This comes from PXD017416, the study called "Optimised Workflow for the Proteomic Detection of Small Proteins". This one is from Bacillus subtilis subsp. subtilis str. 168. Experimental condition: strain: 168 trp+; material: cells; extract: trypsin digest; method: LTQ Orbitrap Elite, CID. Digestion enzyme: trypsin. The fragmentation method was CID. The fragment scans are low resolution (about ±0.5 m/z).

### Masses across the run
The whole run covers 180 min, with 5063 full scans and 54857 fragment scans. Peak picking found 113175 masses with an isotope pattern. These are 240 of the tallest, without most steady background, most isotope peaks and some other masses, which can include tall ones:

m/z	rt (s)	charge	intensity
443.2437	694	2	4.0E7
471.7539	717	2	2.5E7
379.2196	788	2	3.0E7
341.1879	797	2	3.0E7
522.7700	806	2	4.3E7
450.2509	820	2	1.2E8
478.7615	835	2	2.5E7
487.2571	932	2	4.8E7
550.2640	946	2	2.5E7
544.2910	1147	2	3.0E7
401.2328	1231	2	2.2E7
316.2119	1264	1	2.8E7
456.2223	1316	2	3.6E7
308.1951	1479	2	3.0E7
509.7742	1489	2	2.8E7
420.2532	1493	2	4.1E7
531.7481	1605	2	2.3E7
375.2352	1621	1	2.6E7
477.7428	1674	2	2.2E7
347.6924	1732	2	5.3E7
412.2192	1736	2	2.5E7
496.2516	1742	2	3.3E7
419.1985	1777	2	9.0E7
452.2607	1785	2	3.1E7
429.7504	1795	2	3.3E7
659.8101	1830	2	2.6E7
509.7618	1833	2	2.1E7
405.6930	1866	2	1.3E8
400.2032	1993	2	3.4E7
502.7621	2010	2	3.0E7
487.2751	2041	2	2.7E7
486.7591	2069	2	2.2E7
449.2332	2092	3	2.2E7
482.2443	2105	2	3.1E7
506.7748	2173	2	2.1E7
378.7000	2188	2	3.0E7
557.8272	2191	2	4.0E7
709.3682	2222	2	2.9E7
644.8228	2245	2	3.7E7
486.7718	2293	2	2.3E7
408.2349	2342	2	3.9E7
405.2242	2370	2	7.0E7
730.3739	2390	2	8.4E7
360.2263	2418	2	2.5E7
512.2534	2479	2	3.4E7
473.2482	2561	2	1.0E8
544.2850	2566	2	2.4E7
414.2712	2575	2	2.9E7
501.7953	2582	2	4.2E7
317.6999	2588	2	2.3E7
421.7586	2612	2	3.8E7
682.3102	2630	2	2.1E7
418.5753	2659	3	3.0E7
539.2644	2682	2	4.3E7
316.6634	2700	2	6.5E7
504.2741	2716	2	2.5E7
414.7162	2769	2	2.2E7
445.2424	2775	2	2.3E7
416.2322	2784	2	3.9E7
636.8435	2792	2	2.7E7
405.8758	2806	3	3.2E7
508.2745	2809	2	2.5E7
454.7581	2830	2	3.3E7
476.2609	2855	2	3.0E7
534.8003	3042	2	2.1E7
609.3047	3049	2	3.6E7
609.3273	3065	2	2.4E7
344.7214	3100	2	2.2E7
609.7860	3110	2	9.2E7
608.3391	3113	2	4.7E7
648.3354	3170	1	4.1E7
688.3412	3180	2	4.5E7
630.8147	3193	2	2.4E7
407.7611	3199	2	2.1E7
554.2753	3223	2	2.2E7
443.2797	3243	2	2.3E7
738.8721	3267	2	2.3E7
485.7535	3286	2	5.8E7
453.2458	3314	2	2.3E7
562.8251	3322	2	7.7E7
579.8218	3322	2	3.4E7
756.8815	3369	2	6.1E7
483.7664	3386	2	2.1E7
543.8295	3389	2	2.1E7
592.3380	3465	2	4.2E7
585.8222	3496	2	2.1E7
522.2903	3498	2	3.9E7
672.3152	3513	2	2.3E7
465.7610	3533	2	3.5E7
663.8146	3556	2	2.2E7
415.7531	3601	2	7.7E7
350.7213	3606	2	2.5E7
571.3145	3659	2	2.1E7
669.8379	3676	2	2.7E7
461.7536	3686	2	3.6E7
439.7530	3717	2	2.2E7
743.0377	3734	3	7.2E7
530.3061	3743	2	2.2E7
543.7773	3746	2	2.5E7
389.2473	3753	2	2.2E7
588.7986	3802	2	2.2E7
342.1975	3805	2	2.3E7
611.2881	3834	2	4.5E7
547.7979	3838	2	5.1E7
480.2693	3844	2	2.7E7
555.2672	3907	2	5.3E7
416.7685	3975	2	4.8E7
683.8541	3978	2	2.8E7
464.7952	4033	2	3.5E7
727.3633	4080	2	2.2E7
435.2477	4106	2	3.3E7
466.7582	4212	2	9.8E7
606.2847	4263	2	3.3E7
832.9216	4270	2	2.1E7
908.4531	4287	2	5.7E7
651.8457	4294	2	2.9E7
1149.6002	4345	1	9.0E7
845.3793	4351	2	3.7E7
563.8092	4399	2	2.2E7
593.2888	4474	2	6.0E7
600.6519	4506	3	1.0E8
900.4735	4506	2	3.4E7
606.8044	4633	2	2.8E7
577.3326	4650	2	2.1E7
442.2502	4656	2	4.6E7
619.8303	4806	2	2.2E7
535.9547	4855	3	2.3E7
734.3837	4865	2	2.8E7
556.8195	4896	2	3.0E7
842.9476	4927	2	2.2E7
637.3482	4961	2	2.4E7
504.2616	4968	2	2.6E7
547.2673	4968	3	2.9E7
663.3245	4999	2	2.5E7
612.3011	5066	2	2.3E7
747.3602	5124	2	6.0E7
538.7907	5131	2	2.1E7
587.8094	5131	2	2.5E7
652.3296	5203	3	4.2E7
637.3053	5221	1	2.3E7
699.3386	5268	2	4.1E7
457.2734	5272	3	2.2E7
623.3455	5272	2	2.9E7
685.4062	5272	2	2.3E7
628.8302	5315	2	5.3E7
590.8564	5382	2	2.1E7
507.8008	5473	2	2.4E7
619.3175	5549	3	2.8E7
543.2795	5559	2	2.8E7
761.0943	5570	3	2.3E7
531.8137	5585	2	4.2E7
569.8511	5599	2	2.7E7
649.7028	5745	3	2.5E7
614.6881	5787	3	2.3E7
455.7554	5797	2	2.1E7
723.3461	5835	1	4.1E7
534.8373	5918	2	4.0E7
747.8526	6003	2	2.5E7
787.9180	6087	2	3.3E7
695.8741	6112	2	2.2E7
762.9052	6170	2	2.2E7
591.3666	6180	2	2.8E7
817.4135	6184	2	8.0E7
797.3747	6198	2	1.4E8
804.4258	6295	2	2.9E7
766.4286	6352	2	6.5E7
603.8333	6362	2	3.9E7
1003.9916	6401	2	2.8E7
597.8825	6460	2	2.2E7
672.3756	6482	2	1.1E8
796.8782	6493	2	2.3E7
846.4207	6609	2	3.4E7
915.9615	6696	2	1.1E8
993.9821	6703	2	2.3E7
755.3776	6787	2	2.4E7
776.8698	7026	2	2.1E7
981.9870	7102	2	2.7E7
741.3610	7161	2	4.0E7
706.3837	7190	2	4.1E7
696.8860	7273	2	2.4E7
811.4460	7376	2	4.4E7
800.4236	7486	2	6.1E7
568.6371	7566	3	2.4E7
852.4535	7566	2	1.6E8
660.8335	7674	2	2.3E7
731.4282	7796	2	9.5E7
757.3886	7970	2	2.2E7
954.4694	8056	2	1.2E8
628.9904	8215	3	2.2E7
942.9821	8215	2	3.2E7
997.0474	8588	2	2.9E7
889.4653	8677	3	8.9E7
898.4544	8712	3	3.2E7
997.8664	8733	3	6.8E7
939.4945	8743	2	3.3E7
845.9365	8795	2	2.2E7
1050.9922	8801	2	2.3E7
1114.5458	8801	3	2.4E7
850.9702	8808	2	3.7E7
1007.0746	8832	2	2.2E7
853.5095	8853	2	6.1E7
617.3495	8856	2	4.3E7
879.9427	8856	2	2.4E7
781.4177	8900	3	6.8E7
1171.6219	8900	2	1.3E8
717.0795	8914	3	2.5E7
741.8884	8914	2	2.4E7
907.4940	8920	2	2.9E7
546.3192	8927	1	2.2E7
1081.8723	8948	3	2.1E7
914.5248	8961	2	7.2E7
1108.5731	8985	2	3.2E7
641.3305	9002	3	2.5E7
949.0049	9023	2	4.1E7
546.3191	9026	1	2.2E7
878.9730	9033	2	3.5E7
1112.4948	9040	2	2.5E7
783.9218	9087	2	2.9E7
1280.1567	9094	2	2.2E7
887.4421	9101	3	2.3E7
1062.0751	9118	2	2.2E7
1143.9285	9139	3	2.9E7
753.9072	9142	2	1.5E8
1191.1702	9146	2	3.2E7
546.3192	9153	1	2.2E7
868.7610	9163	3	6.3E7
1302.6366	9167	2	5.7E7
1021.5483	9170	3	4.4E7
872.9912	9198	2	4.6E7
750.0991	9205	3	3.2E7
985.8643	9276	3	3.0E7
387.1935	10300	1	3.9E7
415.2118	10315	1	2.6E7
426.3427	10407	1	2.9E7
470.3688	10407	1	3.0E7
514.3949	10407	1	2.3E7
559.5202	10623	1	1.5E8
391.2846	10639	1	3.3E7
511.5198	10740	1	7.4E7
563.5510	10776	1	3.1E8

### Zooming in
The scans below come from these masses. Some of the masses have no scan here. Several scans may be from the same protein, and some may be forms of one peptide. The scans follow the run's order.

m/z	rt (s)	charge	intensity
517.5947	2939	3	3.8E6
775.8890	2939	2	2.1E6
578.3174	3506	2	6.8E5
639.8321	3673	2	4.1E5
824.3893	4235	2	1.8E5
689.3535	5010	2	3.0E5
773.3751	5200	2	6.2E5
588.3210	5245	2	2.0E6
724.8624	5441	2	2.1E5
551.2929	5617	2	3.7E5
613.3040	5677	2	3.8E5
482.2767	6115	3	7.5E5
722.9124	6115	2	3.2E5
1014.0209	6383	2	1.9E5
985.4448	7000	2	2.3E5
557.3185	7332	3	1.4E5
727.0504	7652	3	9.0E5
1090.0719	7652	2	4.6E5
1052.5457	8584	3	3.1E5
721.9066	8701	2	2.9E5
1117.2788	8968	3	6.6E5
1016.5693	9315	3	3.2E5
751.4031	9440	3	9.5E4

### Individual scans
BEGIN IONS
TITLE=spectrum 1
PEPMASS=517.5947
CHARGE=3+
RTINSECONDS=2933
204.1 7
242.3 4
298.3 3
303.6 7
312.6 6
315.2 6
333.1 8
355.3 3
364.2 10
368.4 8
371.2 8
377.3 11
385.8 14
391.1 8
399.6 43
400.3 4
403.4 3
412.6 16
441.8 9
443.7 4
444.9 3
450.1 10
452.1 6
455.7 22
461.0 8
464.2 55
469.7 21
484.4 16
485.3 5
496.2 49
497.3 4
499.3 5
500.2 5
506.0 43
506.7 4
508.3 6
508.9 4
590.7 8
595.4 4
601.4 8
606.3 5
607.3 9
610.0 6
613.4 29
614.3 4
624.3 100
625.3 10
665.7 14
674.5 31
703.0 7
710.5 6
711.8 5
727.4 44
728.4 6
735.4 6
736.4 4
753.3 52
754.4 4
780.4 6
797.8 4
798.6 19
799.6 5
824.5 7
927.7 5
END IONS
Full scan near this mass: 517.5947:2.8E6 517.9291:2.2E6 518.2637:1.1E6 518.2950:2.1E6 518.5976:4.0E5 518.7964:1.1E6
Proposed peptides:
  KLELENAEQYEGK (0.99)
Annotated peaks:
y2+: 204.1
y3+: 333.1
y4+: 496.2
y5+: 624.3
y5++: 312.6
y6+: 753.3
y6++: 377.3
y7+: 824.5
y7++: 412.6
y8++: 469.7
y10++: 590.7
y12++: 711.8
b2+: 242.3
b3+: 371.2
b4+: 484.4
b5+: 613.4
b6+: 727.4
b6++: 364.2
b7+: 798.6
b7++: 399.6
b8++: 464.2
b10++: 610.0
b11++: 674.5
y5-H2O+: 606.3
y5-NH3+: 607.3
b7-H2O+: 780.4
b4+ isotope: 485.3
y4+ isotope: 497.3
b5+ isotope: 614.3
y5+ isotope: 625.3
b6+ isotope: 728.4
y6+ isotope: 754.4
b7+ isotope: 799.6

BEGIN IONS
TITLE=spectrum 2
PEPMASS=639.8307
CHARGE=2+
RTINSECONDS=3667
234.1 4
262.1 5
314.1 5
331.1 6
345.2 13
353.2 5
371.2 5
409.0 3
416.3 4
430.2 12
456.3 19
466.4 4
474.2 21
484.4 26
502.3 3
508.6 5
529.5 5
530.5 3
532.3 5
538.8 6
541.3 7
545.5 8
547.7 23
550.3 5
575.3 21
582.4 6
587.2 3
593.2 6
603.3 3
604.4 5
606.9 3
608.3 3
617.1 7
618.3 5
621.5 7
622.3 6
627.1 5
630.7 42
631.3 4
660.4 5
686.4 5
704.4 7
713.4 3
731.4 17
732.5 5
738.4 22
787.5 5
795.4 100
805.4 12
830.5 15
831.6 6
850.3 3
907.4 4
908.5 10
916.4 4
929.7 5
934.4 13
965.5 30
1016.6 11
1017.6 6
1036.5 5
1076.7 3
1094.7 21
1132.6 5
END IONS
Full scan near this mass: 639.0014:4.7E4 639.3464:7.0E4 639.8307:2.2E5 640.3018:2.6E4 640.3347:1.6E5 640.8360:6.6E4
Proposed peptides:
  ALEGLGYTEPTK (0.99)
Annotated peaks:
y3+: 345.2
y4+: 474.2
y5+: 575.3
y6+: 738.4
y7+: 795.4
y8+: 908.5
y9+: 965.5
y10+: 1094.7
y10++: 547.7
y11++: 604.4
b4+: 371.2
b5+: 484.4
b6+: 541.3
b7+: 704.4
b8+: 805.4
b9+: 934.4
b11+: 1132.6
b4-H2O+: 353.2
b5-H2O+: 466.4
b7-H2O+: 686.4
b9-H2O+: 916.4
a5+ or y4-H2O+: 456.3
prec-H2O++: 630.7

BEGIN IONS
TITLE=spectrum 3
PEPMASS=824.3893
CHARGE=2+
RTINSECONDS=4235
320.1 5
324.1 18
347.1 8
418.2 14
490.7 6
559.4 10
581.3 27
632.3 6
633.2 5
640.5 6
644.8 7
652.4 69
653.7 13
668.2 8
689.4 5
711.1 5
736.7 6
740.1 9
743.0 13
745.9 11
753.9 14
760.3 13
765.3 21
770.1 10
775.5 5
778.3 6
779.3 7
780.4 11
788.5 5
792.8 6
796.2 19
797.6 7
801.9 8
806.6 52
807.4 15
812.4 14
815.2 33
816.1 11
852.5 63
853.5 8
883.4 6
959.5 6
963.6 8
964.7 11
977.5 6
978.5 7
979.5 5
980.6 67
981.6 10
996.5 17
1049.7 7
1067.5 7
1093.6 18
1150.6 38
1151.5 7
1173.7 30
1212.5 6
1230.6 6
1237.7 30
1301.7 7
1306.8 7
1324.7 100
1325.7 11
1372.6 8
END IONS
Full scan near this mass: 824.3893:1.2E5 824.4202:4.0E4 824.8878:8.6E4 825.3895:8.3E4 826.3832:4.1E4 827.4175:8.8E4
Proposed peptides:
  YC[+57.0215]SSGLQSIAYAAEK (0.99)
Annotated peaks:
y3+: 347.1
y4+: 418.2
y5+: 581.3
y6+: 652.4
y7+: 765.3
y8+: 852.5
y9+: 980.6
y9++: 490.7
y10+: 1093.6
y11+: 1150.6
y12+: 1237.7
y13+: 1324.7
y14++: 743.0
b2+: 324.1
b6+: 668.2
b7+: 796.2
b8+: 883.4
b9+: 996.5
b10+: 1067.5
b11+: 1230.6
b12+: 1301.7
b13+: 1372.6
y13-H2O+: 1306.8
b7-H2O+: 778.3
b7-NH3+: 779.3
b9-H2O+: 978.5
b11-H2O+: 1212.5
prec-H2O++: 815.2
y8+ isotope: 853.5
y9+ isotope: 981.6
y11+ isotope: 1151.5
y13+ isotope: 1325.7

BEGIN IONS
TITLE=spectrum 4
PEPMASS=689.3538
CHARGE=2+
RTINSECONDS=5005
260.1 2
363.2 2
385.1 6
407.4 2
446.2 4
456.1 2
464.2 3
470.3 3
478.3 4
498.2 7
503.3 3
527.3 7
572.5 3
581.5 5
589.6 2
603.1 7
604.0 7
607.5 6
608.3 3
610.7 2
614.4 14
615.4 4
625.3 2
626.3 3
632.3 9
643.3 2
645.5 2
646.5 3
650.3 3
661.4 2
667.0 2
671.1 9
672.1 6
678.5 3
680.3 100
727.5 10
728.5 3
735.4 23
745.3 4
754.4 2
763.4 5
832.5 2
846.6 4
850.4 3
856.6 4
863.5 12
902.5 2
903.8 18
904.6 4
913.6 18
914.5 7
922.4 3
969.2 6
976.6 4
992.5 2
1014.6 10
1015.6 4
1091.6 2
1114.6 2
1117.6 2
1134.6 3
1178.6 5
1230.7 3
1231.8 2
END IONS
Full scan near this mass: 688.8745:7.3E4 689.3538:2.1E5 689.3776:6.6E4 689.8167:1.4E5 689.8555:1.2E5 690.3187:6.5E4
Proposed peptides:
  QASDLQGAEAFLK (0.99)
Annotated peaks:
y2+: 260.1
y3+: 407.4
y4+: 478.3
y5+: 607.5
y6+: 678.5
y7+: 735.4
y8+: 863.5
y9+: 976.6
y11+: 1178.6
b6+: 643.3
y6-NH3+: 661.4
b4-NH3+: 385.1
b5-NH3+: 498.2
b6-H2O+: 625.3
b6-NH3+: 626.3
b8-NH3+: 754.4
prec-H2O++: 680.3
y5+ isotope: 608.3

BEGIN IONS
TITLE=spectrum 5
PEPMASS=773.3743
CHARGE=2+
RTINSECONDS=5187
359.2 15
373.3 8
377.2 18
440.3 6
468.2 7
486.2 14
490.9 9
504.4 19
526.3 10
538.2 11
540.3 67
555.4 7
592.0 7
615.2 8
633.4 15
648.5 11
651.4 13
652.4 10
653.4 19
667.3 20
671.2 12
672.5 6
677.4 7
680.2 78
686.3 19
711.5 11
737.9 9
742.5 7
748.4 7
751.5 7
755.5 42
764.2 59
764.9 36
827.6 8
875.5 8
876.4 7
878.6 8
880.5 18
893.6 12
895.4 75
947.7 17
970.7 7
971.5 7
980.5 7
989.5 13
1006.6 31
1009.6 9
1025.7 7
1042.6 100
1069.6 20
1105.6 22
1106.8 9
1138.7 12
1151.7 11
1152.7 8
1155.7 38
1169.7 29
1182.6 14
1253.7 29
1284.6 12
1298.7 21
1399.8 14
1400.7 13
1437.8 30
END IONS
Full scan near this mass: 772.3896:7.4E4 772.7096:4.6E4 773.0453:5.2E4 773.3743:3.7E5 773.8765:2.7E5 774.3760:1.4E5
Proposed peptides:
  SSSELFNQLYETK (0.99)
Annotated peaks:
y3+: 377.2
y4+: 540.3
y5+: 653.4
y7+: 895.4
y8+: 1042.6
y9+: 1155.7
y10+: 1284.6
y11++: 686.3
b5+: 504.4
b6+: 651.4
b8+: 893.6
b9+: 1006.6
b10+: 1169.7
b11+: 1298.7
b12+: 1399.8
y3-H2O+: 359.2
y7-NH3+: 878.6
y8-NH3+: 1025.7
y9-NH3+: 1138.7
y11-H2O++: 677.4
b4-H2O+: 373.3
b5-H2O+: 486.2
b6-H2O+: 633.4
b7-NH3+: 748.4
b8-H2O+: 875.5
b9-NH3+: 989.5
b10-H2O+: 1151.7
prec-H2O++: 764.2
b12+ isotope: 1400.7

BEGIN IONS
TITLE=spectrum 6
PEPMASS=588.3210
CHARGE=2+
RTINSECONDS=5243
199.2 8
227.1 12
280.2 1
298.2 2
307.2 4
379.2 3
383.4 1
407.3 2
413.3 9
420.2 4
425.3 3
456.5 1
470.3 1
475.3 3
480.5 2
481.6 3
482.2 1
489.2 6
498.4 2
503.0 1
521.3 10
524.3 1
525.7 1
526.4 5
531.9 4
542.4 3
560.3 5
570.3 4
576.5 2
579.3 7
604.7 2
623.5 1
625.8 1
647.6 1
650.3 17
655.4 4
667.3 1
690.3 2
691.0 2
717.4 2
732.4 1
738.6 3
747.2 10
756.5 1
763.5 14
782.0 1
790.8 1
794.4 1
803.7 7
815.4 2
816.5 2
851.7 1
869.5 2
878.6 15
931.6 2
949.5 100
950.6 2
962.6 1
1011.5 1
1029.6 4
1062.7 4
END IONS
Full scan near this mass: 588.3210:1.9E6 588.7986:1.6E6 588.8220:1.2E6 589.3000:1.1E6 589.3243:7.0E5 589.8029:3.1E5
Proposed peptides:
  ILADLETLC[+57.0215]K (0.99)
Annotated peaks:
y2+: 307.2
y3+: 420.2
y4+: 521.3
y5+: 650.3
y6+: 763.5
y7+: 878.6
y8+: 949.5
y8++: 475.3
y9+: 1062.7
y9++: 531.9
b2+: 227.1
b3+: 298.2
b4+: 413.3
b5+: 526.4
b6+: 655.4
b9+: 1029.6
y8-H2O+: 931.6
a2+: 199.2
prec-H2O++: 579.3
y8+ isotope: 950.6

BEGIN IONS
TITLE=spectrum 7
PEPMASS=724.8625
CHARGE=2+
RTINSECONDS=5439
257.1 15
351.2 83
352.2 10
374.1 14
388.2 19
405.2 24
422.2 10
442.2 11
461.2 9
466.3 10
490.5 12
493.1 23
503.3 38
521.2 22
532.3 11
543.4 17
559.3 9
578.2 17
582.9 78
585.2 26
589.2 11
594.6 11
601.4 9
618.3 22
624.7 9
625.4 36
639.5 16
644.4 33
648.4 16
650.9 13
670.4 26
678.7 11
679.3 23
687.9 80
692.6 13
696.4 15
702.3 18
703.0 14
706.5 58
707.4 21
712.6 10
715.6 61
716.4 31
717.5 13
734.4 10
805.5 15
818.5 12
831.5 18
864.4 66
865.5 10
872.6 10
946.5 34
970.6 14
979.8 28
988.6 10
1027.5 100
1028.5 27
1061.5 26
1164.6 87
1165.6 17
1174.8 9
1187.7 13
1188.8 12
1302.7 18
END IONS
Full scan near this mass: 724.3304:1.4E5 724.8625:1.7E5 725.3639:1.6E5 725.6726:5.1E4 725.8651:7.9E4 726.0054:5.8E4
Proposed peptides:
  [+57.0215]-NLHYFVDDLQK (0.80)
Annotated peaks:
y3+: 388.2
y4+: 503.3
y5+: 618.3
y7+: 864.4
y8+: 1027.5
y9+: 1164.6
y9++: 582.9
y10++: 639.5
b3+: 422.2
b4+: 585.2
b6+: 831.5
b7+: 946.5
b8+: 1061.5
b10+: 1302.7
b3-NH3+: 405.2
prec-H2O++: 715.6
y7+ isotope: 865.5
y8+ isotope: 1028.5
y9+ isotope: 1165.6

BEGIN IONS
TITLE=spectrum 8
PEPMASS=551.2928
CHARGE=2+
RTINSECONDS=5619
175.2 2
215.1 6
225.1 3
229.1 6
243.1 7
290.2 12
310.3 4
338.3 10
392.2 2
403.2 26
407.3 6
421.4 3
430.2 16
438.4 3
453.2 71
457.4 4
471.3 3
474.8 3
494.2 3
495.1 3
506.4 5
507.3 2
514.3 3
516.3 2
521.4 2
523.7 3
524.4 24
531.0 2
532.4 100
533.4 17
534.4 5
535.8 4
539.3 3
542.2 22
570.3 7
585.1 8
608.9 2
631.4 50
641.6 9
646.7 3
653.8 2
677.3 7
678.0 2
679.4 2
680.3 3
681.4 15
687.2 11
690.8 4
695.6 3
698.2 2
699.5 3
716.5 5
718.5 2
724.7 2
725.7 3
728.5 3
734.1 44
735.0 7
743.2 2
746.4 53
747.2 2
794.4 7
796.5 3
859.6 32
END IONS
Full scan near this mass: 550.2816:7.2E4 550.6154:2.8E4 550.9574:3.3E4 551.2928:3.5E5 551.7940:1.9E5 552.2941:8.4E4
Proposed peptides:
  ELLDVELDR (0.99)
Annotated peaks:
y1+: 175.2
y2+: 290.2
y3+: 403.2
y4+: 532.4
y5+: 631.4
y6+: 746.4
y7+: 859.6
y7++: 430.2
b2+: 243.1
b4+: 471.3
b5+: 570.3
b6+: 699.5
y4-H2O+: 514.3
b2-H2O+: 225.1
b3-H2O+: 338.3
b4-H2O+: 453.2
b6-H2O+: 681.4
b7-H2O+: 794.4
a2+: 215.1
prec-H2O++: 542.2
y4+ isotope: 533.4

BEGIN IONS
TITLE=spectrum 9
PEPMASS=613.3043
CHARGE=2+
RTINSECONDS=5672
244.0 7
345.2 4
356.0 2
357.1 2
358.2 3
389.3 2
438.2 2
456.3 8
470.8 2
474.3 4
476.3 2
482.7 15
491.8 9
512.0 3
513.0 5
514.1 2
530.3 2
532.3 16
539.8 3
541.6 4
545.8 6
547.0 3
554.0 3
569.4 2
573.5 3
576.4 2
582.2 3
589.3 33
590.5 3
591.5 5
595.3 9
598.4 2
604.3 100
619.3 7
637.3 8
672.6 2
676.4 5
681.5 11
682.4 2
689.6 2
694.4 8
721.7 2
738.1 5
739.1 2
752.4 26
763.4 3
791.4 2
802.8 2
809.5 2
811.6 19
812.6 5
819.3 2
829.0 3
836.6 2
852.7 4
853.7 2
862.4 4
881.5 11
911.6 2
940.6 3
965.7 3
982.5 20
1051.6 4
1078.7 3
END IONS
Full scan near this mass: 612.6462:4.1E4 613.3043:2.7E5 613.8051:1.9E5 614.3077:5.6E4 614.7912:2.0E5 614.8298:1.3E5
Proposed peptides:
  GWTEYGPFIR (0.99)
Annotated peaks:
y4+: 532.3
y5+: 589.3
y6+: 752.4
y7+: 881.5
y8+: 982.5
y8++: 491.8
b2+: 244.0
b3+: 345.2
b4+: 474.3
b5+: 637.3
b6+: 694.4
b9+: 1051.6
y8-H2O++: 482.7
b4-H2O+: 456.3
b5-H2O+: 619.3
b6-H2O+: 676.4
prec-H2O++: 604.3
y5+ isotope: 590.5

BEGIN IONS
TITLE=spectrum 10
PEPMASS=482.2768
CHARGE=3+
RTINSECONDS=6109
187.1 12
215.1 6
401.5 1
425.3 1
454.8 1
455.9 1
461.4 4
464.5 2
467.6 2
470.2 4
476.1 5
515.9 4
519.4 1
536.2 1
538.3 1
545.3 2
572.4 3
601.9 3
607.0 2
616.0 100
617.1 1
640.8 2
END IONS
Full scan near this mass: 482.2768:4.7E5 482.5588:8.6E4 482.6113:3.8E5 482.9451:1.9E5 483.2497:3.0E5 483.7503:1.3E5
Proposed peptides:
  TISLYDTIILHR (0.90)
Annotated peaks:
y8++: 515.9
y9++: 572.4
y10++: 616.0
b2+: 215.1
a2+: 187.1

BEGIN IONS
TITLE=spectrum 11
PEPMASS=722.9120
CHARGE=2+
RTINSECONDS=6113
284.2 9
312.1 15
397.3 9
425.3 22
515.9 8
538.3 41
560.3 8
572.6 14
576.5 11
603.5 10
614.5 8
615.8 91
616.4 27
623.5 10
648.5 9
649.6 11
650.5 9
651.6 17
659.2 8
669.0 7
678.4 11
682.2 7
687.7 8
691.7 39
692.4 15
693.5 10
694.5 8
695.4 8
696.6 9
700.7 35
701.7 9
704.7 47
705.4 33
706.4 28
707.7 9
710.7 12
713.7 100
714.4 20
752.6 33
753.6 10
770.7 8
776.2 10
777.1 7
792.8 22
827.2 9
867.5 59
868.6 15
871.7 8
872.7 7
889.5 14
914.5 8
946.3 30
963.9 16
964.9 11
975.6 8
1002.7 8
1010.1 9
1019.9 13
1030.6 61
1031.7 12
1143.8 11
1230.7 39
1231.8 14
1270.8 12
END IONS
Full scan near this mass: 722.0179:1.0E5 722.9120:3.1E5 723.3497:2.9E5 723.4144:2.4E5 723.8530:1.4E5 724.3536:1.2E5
Same neutral mass as scan 10, at another charge and at about the same time. Recurring here: that scan's y8++, y9++ and y10++.
Proposed peptides:
  TISLYDTIILHR (0.99)
Annotated peaks:
y2+: 312.1
y3+: 425.3
y4+: 538.3
y5+: 651.6
y6+: 752.6
y7+: 867.5
y8+: 1030.6
y8++: 515.9
y9+: 1143.8
y9++: 572.6
y10+: 1230.7
y10++: 615.8
b11+: 1270.8
b3-H2O+: 284.2
b4-H2O+: 397.3
b5-H2O+: 560.3
b8-H2O+: 889.5
b9-H2O+: 1002.7
prec-H2O++: 713.7
y6+ isotope: 753.6
y7+ isotope: 868.6
y8+ isotope: 1031.7
y10+ isotope: 1231.8

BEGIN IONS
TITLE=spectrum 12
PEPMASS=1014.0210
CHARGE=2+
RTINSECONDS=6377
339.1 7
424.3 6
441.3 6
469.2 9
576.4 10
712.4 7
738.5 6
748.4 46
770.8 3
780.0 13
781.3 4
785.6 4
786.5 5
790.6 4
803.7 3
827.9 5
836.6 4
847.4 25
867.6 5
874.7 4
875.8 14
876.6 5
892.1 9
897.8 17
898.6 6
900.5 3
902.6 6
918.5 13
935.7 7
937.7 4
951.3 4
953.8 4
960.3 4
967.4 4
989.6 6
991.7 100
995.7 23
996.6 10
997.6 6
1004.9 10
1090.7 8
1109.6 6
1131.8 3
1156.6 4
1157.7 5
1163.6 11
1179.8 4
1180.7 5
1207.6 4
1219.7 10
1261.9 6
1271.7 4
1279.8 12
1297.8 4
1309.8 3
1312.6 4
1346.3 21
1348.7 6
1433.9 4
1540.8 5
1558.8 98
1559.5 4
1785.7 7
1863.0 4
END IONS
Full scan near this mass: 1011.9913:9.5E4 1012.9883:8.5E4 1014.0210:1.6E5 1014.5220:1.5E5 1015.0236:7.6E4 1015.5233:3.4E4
Proposed peptides:
  QLNIPLEETAAVGDSLNDK (0.99)
Annotated peaks:
y5+: 576.4
y7+: 748.4
y8+: 847.4
y9+: 918.5
y10+: 989.6
y11+: 1090.7
y12+: 1219.7
y13+: 1348.7
y15+: 1558.8
y15++: 780.0
y16++: 836.6
b4+: 469.2
b8+: 937.7
b10+: 1109.6
b11+: 1180.7
b12+: 1279.8
y9-H2O+: 900.5
y15-H2O+: 1540.8
b3-NH3+: 339.1
b7-H2O+: 790.6
b11-NH3+: 1163.6
b12-H2O+: 1261.9
b14-H2O+: 1433.9
b18-H2O+: 1863.0
a4+: 441.3
prec-H2O++: 1004.9

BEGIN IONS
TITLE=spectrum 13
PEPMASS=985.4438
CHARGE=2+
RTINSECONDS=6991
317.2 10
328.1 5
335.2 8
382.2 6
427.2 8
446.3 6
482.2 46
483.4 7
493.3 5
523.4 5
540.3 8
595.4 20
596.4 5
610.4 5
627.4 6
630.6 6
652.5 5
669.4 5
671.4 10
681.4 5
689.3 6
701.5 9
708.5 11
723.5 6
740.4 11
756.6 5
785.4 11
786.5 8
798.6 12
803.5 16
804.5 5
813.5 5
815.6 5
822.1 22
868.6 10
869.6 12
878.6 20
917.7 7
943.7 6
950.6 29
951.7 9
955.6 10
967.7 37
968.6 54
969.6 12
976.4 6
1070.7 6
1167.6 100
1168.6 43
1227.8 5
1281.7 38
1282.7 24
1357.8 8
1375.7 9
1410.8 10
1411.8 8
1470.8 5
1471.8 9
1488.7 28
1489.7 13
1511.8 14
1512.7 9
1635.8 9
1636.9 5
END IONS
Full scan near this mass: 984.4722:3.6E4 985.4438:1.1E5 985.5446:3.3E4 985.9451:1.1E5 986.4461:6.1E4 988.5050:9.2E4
Proposed peptides:
  DVLMTENPDSC[+57.0215]IIFC[+57.0215]R (0.99)
Annotated peaks:
y2+: 335.2
y3+: 482.2
y4+: 595.4
y5+: 708.5
y6+: 868.6
y7+: 955.6
y8+: 1070.7
y9+: 1167.6
y10+: 1281.7
y11+: 1410.8
y12+: 1511.8
y12++: 756.6
y13++: 822.1
y14++: 878.6
b6+: 689.3
b7+: 803.5
b12+: 1375.7
b13+: 1488.7
b14+: 1635.8
y2-H2O+: 317.2
y14-H2O++: 869.6
b6-H2O+: 671.4
b7-H2O+: 785.4
b12-H2O+: 1357.8
b13-H2O+: 1470.8
b13-NH3+: 1471.8
prec-H2O++: 976.4
y3+ isotope: 483.4
y4+ isotope: 596.4
b7+ isotope: 804.5
y9+ isotope: 1168.6
y10+ isotope: 1282.7
y11+ isotope: 1411.8
b13+ isotope: 1489.7
y12+ isotope: 1512.7
b14+ isotope: 1636.9

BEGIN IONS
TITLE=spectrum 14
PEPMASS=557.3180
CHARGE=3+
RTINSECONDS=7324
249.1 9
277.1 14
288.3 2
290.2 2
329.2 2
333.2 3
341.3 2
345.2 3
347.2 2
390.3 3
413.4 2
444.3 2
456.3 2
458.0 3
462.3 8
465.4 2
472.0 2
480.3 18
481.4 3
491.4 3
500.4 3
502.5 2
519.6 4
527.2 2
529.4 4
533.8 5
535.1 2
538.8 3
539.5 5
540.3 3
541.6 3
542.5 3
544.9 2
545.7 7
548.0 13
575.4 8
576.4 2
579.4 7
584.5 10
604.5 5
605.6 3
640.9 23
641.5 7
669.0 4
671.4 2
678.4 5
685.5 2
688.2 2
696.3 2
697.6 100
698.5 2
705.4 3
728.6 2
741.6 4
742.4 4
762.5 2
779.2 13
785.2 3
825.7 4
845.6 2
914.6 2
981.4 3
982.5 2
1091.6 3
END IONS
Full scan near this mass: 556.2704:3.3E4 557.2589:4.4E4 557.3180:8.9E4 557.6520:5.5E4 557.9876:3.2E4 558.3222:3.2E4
Proposed peptides:
  IYILNDLFVVPHAR (0.99)
Annotated peaks:
y4+: 480.3
y5+: 579.4
y6+: 678.4
y7++: 413.4
y10++: 584.5
y11++: 640.9
y12++: 697.6
y13++: 779.2
b2+: 277.1
b3+: 390.3
b7+: 845.6
b9+: 1091.6
y4-H2O+: 462.3
y10-H2O++: 575.4
a2+: 249.1
y4+ isotope: 481.4

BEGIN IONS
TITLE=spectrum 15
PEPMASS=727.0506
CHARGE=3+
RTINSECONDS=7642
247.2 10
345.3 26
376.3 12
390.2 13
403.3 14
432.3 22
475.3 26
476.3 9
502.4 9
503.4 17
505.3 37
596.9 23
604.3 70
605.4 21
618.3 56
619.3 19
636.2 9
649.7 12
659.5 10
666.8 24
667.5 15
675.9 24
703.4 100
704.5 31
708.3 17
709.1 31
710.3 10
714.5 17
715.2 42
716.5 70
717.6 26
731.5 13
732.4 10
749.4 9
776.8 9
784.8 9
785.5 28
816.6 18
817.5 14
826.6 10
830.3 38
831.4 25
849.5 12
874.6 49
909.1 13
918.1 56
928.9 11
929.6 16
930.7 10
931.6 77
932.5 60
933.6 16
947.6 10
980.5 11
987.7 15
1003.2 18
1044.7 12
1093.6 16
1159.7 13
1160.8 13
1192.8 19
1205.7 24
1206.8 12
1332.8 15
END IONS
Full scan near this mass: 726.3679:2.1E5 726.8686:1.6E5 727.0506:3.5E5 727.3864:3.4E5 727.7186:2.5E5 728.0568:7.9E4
Proposed peptides:
  FGTTASEASQLVGTLGNISGIR (0.90)
Annotated peaks:
y3+: 345.3
y4+: 432.3
y6+: 659.5
y7+: 716.5
y10+: 987.7
y14++: 708.3
b10+: 980.5
b11+: 1093.6
b12+: 1192.8
b12++: 596.9
b14++: 675.9
b18++: 874.6
b19++: 918.1
b21++: 1003.2
b19-H2O++: 909.1
y7+ isotope: 717.6

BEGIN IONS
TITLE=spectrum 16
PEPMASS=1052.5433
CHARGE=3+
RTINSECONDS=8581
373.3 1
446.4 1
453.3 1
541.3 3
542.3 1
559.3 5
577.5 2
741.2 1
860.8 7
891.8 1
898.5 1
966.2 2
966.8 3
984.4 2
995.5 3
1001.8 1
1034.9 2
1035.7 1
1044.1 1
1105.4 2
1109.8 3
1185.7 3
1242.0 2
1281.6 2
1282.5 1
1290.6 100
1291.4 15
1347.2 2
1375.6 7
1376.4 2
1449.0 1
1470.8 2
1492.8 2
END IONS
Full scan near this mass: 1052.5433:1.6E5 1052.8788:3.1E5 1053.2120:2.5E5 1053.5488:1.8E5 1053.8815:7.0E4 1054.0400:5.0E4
Proposed peptides:
  TASFGIPLC[+57.0215]ELANWDENKPQALILTPTR (0.90)
Annotated peaks:
y10+: 1109.8
y17++: 984.4
y22++: 1290.6
y22+++: 860.8
y23++: 1347.2
y24++: 1375.6
b6-H2O+: 559.3

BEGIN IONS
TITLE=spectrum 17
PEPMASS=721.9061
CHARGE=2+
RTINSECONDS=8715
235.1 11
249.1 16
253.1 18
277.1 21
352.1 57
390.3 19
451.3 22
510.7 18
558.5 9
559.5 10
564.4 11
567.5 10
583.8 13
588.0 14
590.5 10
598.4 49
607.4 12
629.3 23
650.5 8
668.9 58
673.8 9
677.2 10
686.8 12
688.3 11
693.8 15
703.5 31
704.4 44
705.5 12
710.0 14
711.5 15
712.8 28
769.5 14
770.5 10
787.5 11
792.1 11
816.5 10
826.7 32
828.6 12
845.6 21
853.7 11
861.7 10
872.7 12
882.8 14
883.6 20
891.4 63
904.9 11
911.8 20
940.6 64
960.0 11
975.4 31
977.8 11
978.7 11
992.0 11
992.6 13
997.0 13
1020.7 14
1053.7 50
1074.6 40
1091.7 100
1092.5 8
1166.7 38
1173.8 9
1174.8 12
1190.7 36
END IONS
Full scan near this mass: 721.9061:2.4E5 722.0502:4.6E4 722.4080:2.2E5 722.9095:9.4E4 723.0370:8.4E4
Relative to scan 14, this peptide measures about 227.13 Da lighter. Recurring here: that scan's b2+, b3+, b7+ and b9+. Moved by the same mass: scan 14's y4+ to 253.1 (y2+ here), y5+ to 352.1 (y3+ here), y6+ to 451.3 (y4+ here).
Proposed peptides:
  IYILNDLFVVPH (0.99)
Annotated peaks:
y2+: 253.1
y3+: 352.1
y4+: 451.3
y5+: 598.4
y6+: 711.5
y7+: 826.7
y8+: 940.6
y9+: 1053.7
y10+: 1166.7
b2+: 277.1
b3+: 390.3
b7+: 845.6
b8+: 992.6
b9+: 1091.7
b10+: 1190.7
y2-H2O+: 235.1
b7-NH3+: 828.6
b9-NH3+: 1074.6
b10-NH3+: 1173.8
a2+: 249.1
prec-H2O++: 712.8
b9+ isotope: 1092.5

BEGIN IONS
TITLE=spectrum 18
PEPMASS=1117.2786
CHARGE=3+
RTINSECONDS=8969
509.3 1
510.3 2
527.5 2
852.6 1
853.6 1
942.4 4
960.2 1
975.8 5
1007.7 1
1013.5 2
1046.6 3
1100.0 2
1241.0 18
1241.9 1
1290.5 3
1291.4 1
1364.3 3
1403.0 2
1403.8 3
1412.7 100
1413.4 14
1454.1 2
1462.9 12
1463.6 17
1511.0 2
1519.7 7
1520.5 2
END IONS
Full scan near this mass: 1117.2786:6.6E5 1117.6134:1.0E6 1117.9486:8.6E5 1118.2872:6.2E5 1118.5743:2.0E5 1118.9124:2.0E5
Proposed peptides:
  VNVLTPFVPAELIGEDKIEQLVLEEVKGDR (0.60)
Annotated peaks:
y22++: 1241.0
y23++: 1290.5
y25++: 1412.7
y26++: 1462.9
y26+++: 975.8
y27++: 1519.7
y28+++: 1046.6
b5+: 527.5

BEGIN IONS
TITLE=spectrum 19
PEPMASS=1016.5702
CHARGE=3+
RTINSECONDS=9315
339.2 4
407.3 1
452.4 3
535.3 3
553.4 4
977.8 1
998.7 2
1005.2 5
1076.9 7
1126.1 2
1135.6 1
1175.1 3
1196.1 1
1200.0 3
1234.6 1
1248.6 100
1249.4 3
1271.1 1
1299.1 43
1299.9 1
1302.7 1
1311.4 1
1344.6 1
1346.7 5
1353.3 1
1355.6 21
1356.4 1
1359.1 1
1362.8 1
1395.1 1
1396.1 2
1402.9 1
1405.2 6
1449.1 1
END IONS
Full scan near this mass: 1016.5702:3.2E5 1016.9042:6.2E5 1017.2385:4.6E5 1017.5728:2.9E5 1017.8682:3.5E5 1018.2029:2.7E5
Proposed peptides:
  [+26.0157]-VNVLTPFVPAELIGEDKIEQLVLEEVK (0.35)
Annotated peaks:
y19++: 1076.9
y20++: 1126.1
y22++: 1248.6
y23++: 1299.1
y24++: 1355.6
y25++: 1405.2
b3+: 339.2
b4+: 452.4
b5+: 553.4
b5-H2O+: 535.3

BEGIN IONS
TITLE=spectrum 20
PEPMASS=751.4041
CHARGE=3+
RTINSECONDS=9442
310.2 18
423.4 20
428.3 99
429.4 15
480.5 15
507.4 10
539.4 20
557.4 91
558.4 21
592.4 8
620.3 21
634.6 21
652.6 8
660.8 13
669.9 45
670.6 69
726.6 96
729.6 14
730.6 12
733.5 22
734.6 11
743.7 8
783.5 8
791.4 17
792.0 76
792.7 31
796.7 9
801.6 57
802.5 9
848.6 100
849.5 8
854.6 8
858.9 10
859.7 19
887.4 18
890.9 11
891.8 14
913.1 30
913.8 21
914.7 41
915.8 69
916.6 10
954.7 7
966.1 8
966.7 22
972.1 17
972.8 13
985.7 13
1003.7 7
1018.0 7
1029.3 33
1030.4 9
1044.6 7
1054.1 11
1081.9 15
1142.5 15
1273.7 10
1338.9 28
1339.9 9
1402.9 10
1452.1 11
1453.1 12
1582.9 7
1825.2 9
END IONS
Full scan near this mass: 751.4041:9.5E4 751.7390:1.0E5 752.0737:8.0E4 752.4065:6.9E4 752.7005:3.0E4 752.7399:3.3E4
Proposed peptides:
  [+26.0157]-VAILGGGDSAVDWALMLEPIAK (0.85)
Annotated peaks:
y4+: 428.3
y5+: 557.4
y6+: 670.6
y7+: 801.6
y8+: 914.7
y9+: 985.7
y16++: 858.9
y17++: 887.4
y18++: 915.8
y19++: 972.1
b3+: 310.2
b4+: 423.4
b5+: 480.5
b9+: 796.7
b11+: 966.7
b13++: 634.6
b14+: 1338.9
b14++: 669.9
b15+: 1452.1
b15++: 726.6
b16+: 1582.9
b16++: 792.0
b17++: 848.6
b18+: 1825.2
b18++: 913.1
b20++: 1018.0
y5-H2O+: 539.4
y6-H2O+: 652.6
b21-H2O++: 1044.6
y4+ isotope: 429.4
y5+ isotope: 558.4
y7+ isotope: 802.5
b14+ isotope: 1339.9

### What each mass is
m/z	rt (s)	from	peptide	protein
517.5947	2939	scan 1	KLELENAEQYEGK	yumC
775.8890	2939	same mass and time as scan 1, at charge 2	KLELENAEQYEGK	yumC
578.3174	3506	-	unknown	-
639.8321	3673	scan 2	ALEGLGYTEPTK	dbpA
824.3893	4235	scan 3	YC[+57.0215]SSGLQSIAYAAEK	fadA
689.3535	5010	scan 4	QASDLQGAEAFLK	yhfO
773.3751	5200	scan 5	SSSELFNQLYETK	nrnA
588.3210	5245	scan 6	ILADLETLC[+57.0215]K	nrnA
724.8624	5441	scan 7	[+57.0215]-NLHYFVDDLQK (uncertain)	yumC, if the peptide is right
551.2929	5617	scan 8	ELLDVELDR	ywpJ
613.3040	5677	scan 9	GWTEYGPFIR	yvdC
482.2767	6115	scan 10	TISLYDTIILHR	nrnA
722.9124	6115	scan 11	TISLYDTIILHR	nrnA
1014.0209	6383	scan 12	QLNIPLEETAAVGDSLNDK	ywpJ
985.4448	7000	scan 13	DVLMTENPDSC[+57.0215]IIFC[+57.0215]R	dbpA
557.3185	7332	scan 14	IYILNDLFVVPHAR	yhfO
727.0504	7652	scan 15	FGTTASEASQLVGTLGNISGIR	nrnA
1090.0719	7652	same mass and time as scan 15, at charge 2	FGTTASEASQLVGTLGNISGIR	nrnA
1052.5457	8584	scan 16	TASFGIPLC[+57.0215]ELANWDENKPQALILTPTR	dbpA
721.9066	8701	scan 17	IYILNDLFVVPH	yhfO
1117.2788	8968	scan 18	VNVLTPFVPAELIGEDKIEQLVLEEVKGDR (uncertain)	yumC, if the peptide is right
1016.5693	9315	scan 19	[+26.0157]-VNVLTPFVPAELIGEDKIEQLVLEEVK (only a guess)	yumC, if the peptide is right
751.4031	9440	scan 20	[+26.0157]-VAILGGGDSAVDWALMLEPIAK	yumC

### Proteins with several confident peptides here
- Scans 1 and 20: 2 peptides of Ferredoxin--NADP reductase 2 (yumC, O05268). These scans cover residues 128-140 and 157-178 of its 332 residues. Scans 7, 18 and 19 may belong here too.
- Scans 2, 13 and 16: 3 peptides of ATP-dependent RNA helicase DbpA (dbpA, P42305). These scans cover residues 16-27, 53-80 and 233-248 of its 479 residues.
- Scans 4, 14 and 17: 3 peptides of Uncharacterized N-acetyltransferase YhfO (yhfO, O07614). These scans cover residues 27-39 and 76-89 of its 149 residues.
- Scans 5, 6, 10, 11 and 15: 4 peptides of Bifunctional oligoribonuclease and PAP phosphatase NrnA (nrnA, O34600). These scans cover residues 8-19, 182-194, 228-249 and 301-310 of its 313 residues.
- Scans 8 and 12: 2 peptides of Phosphatase YwpJ (ywpJ, P94592). These scans cover residues 117-125 and 224-242 of its 285 residues.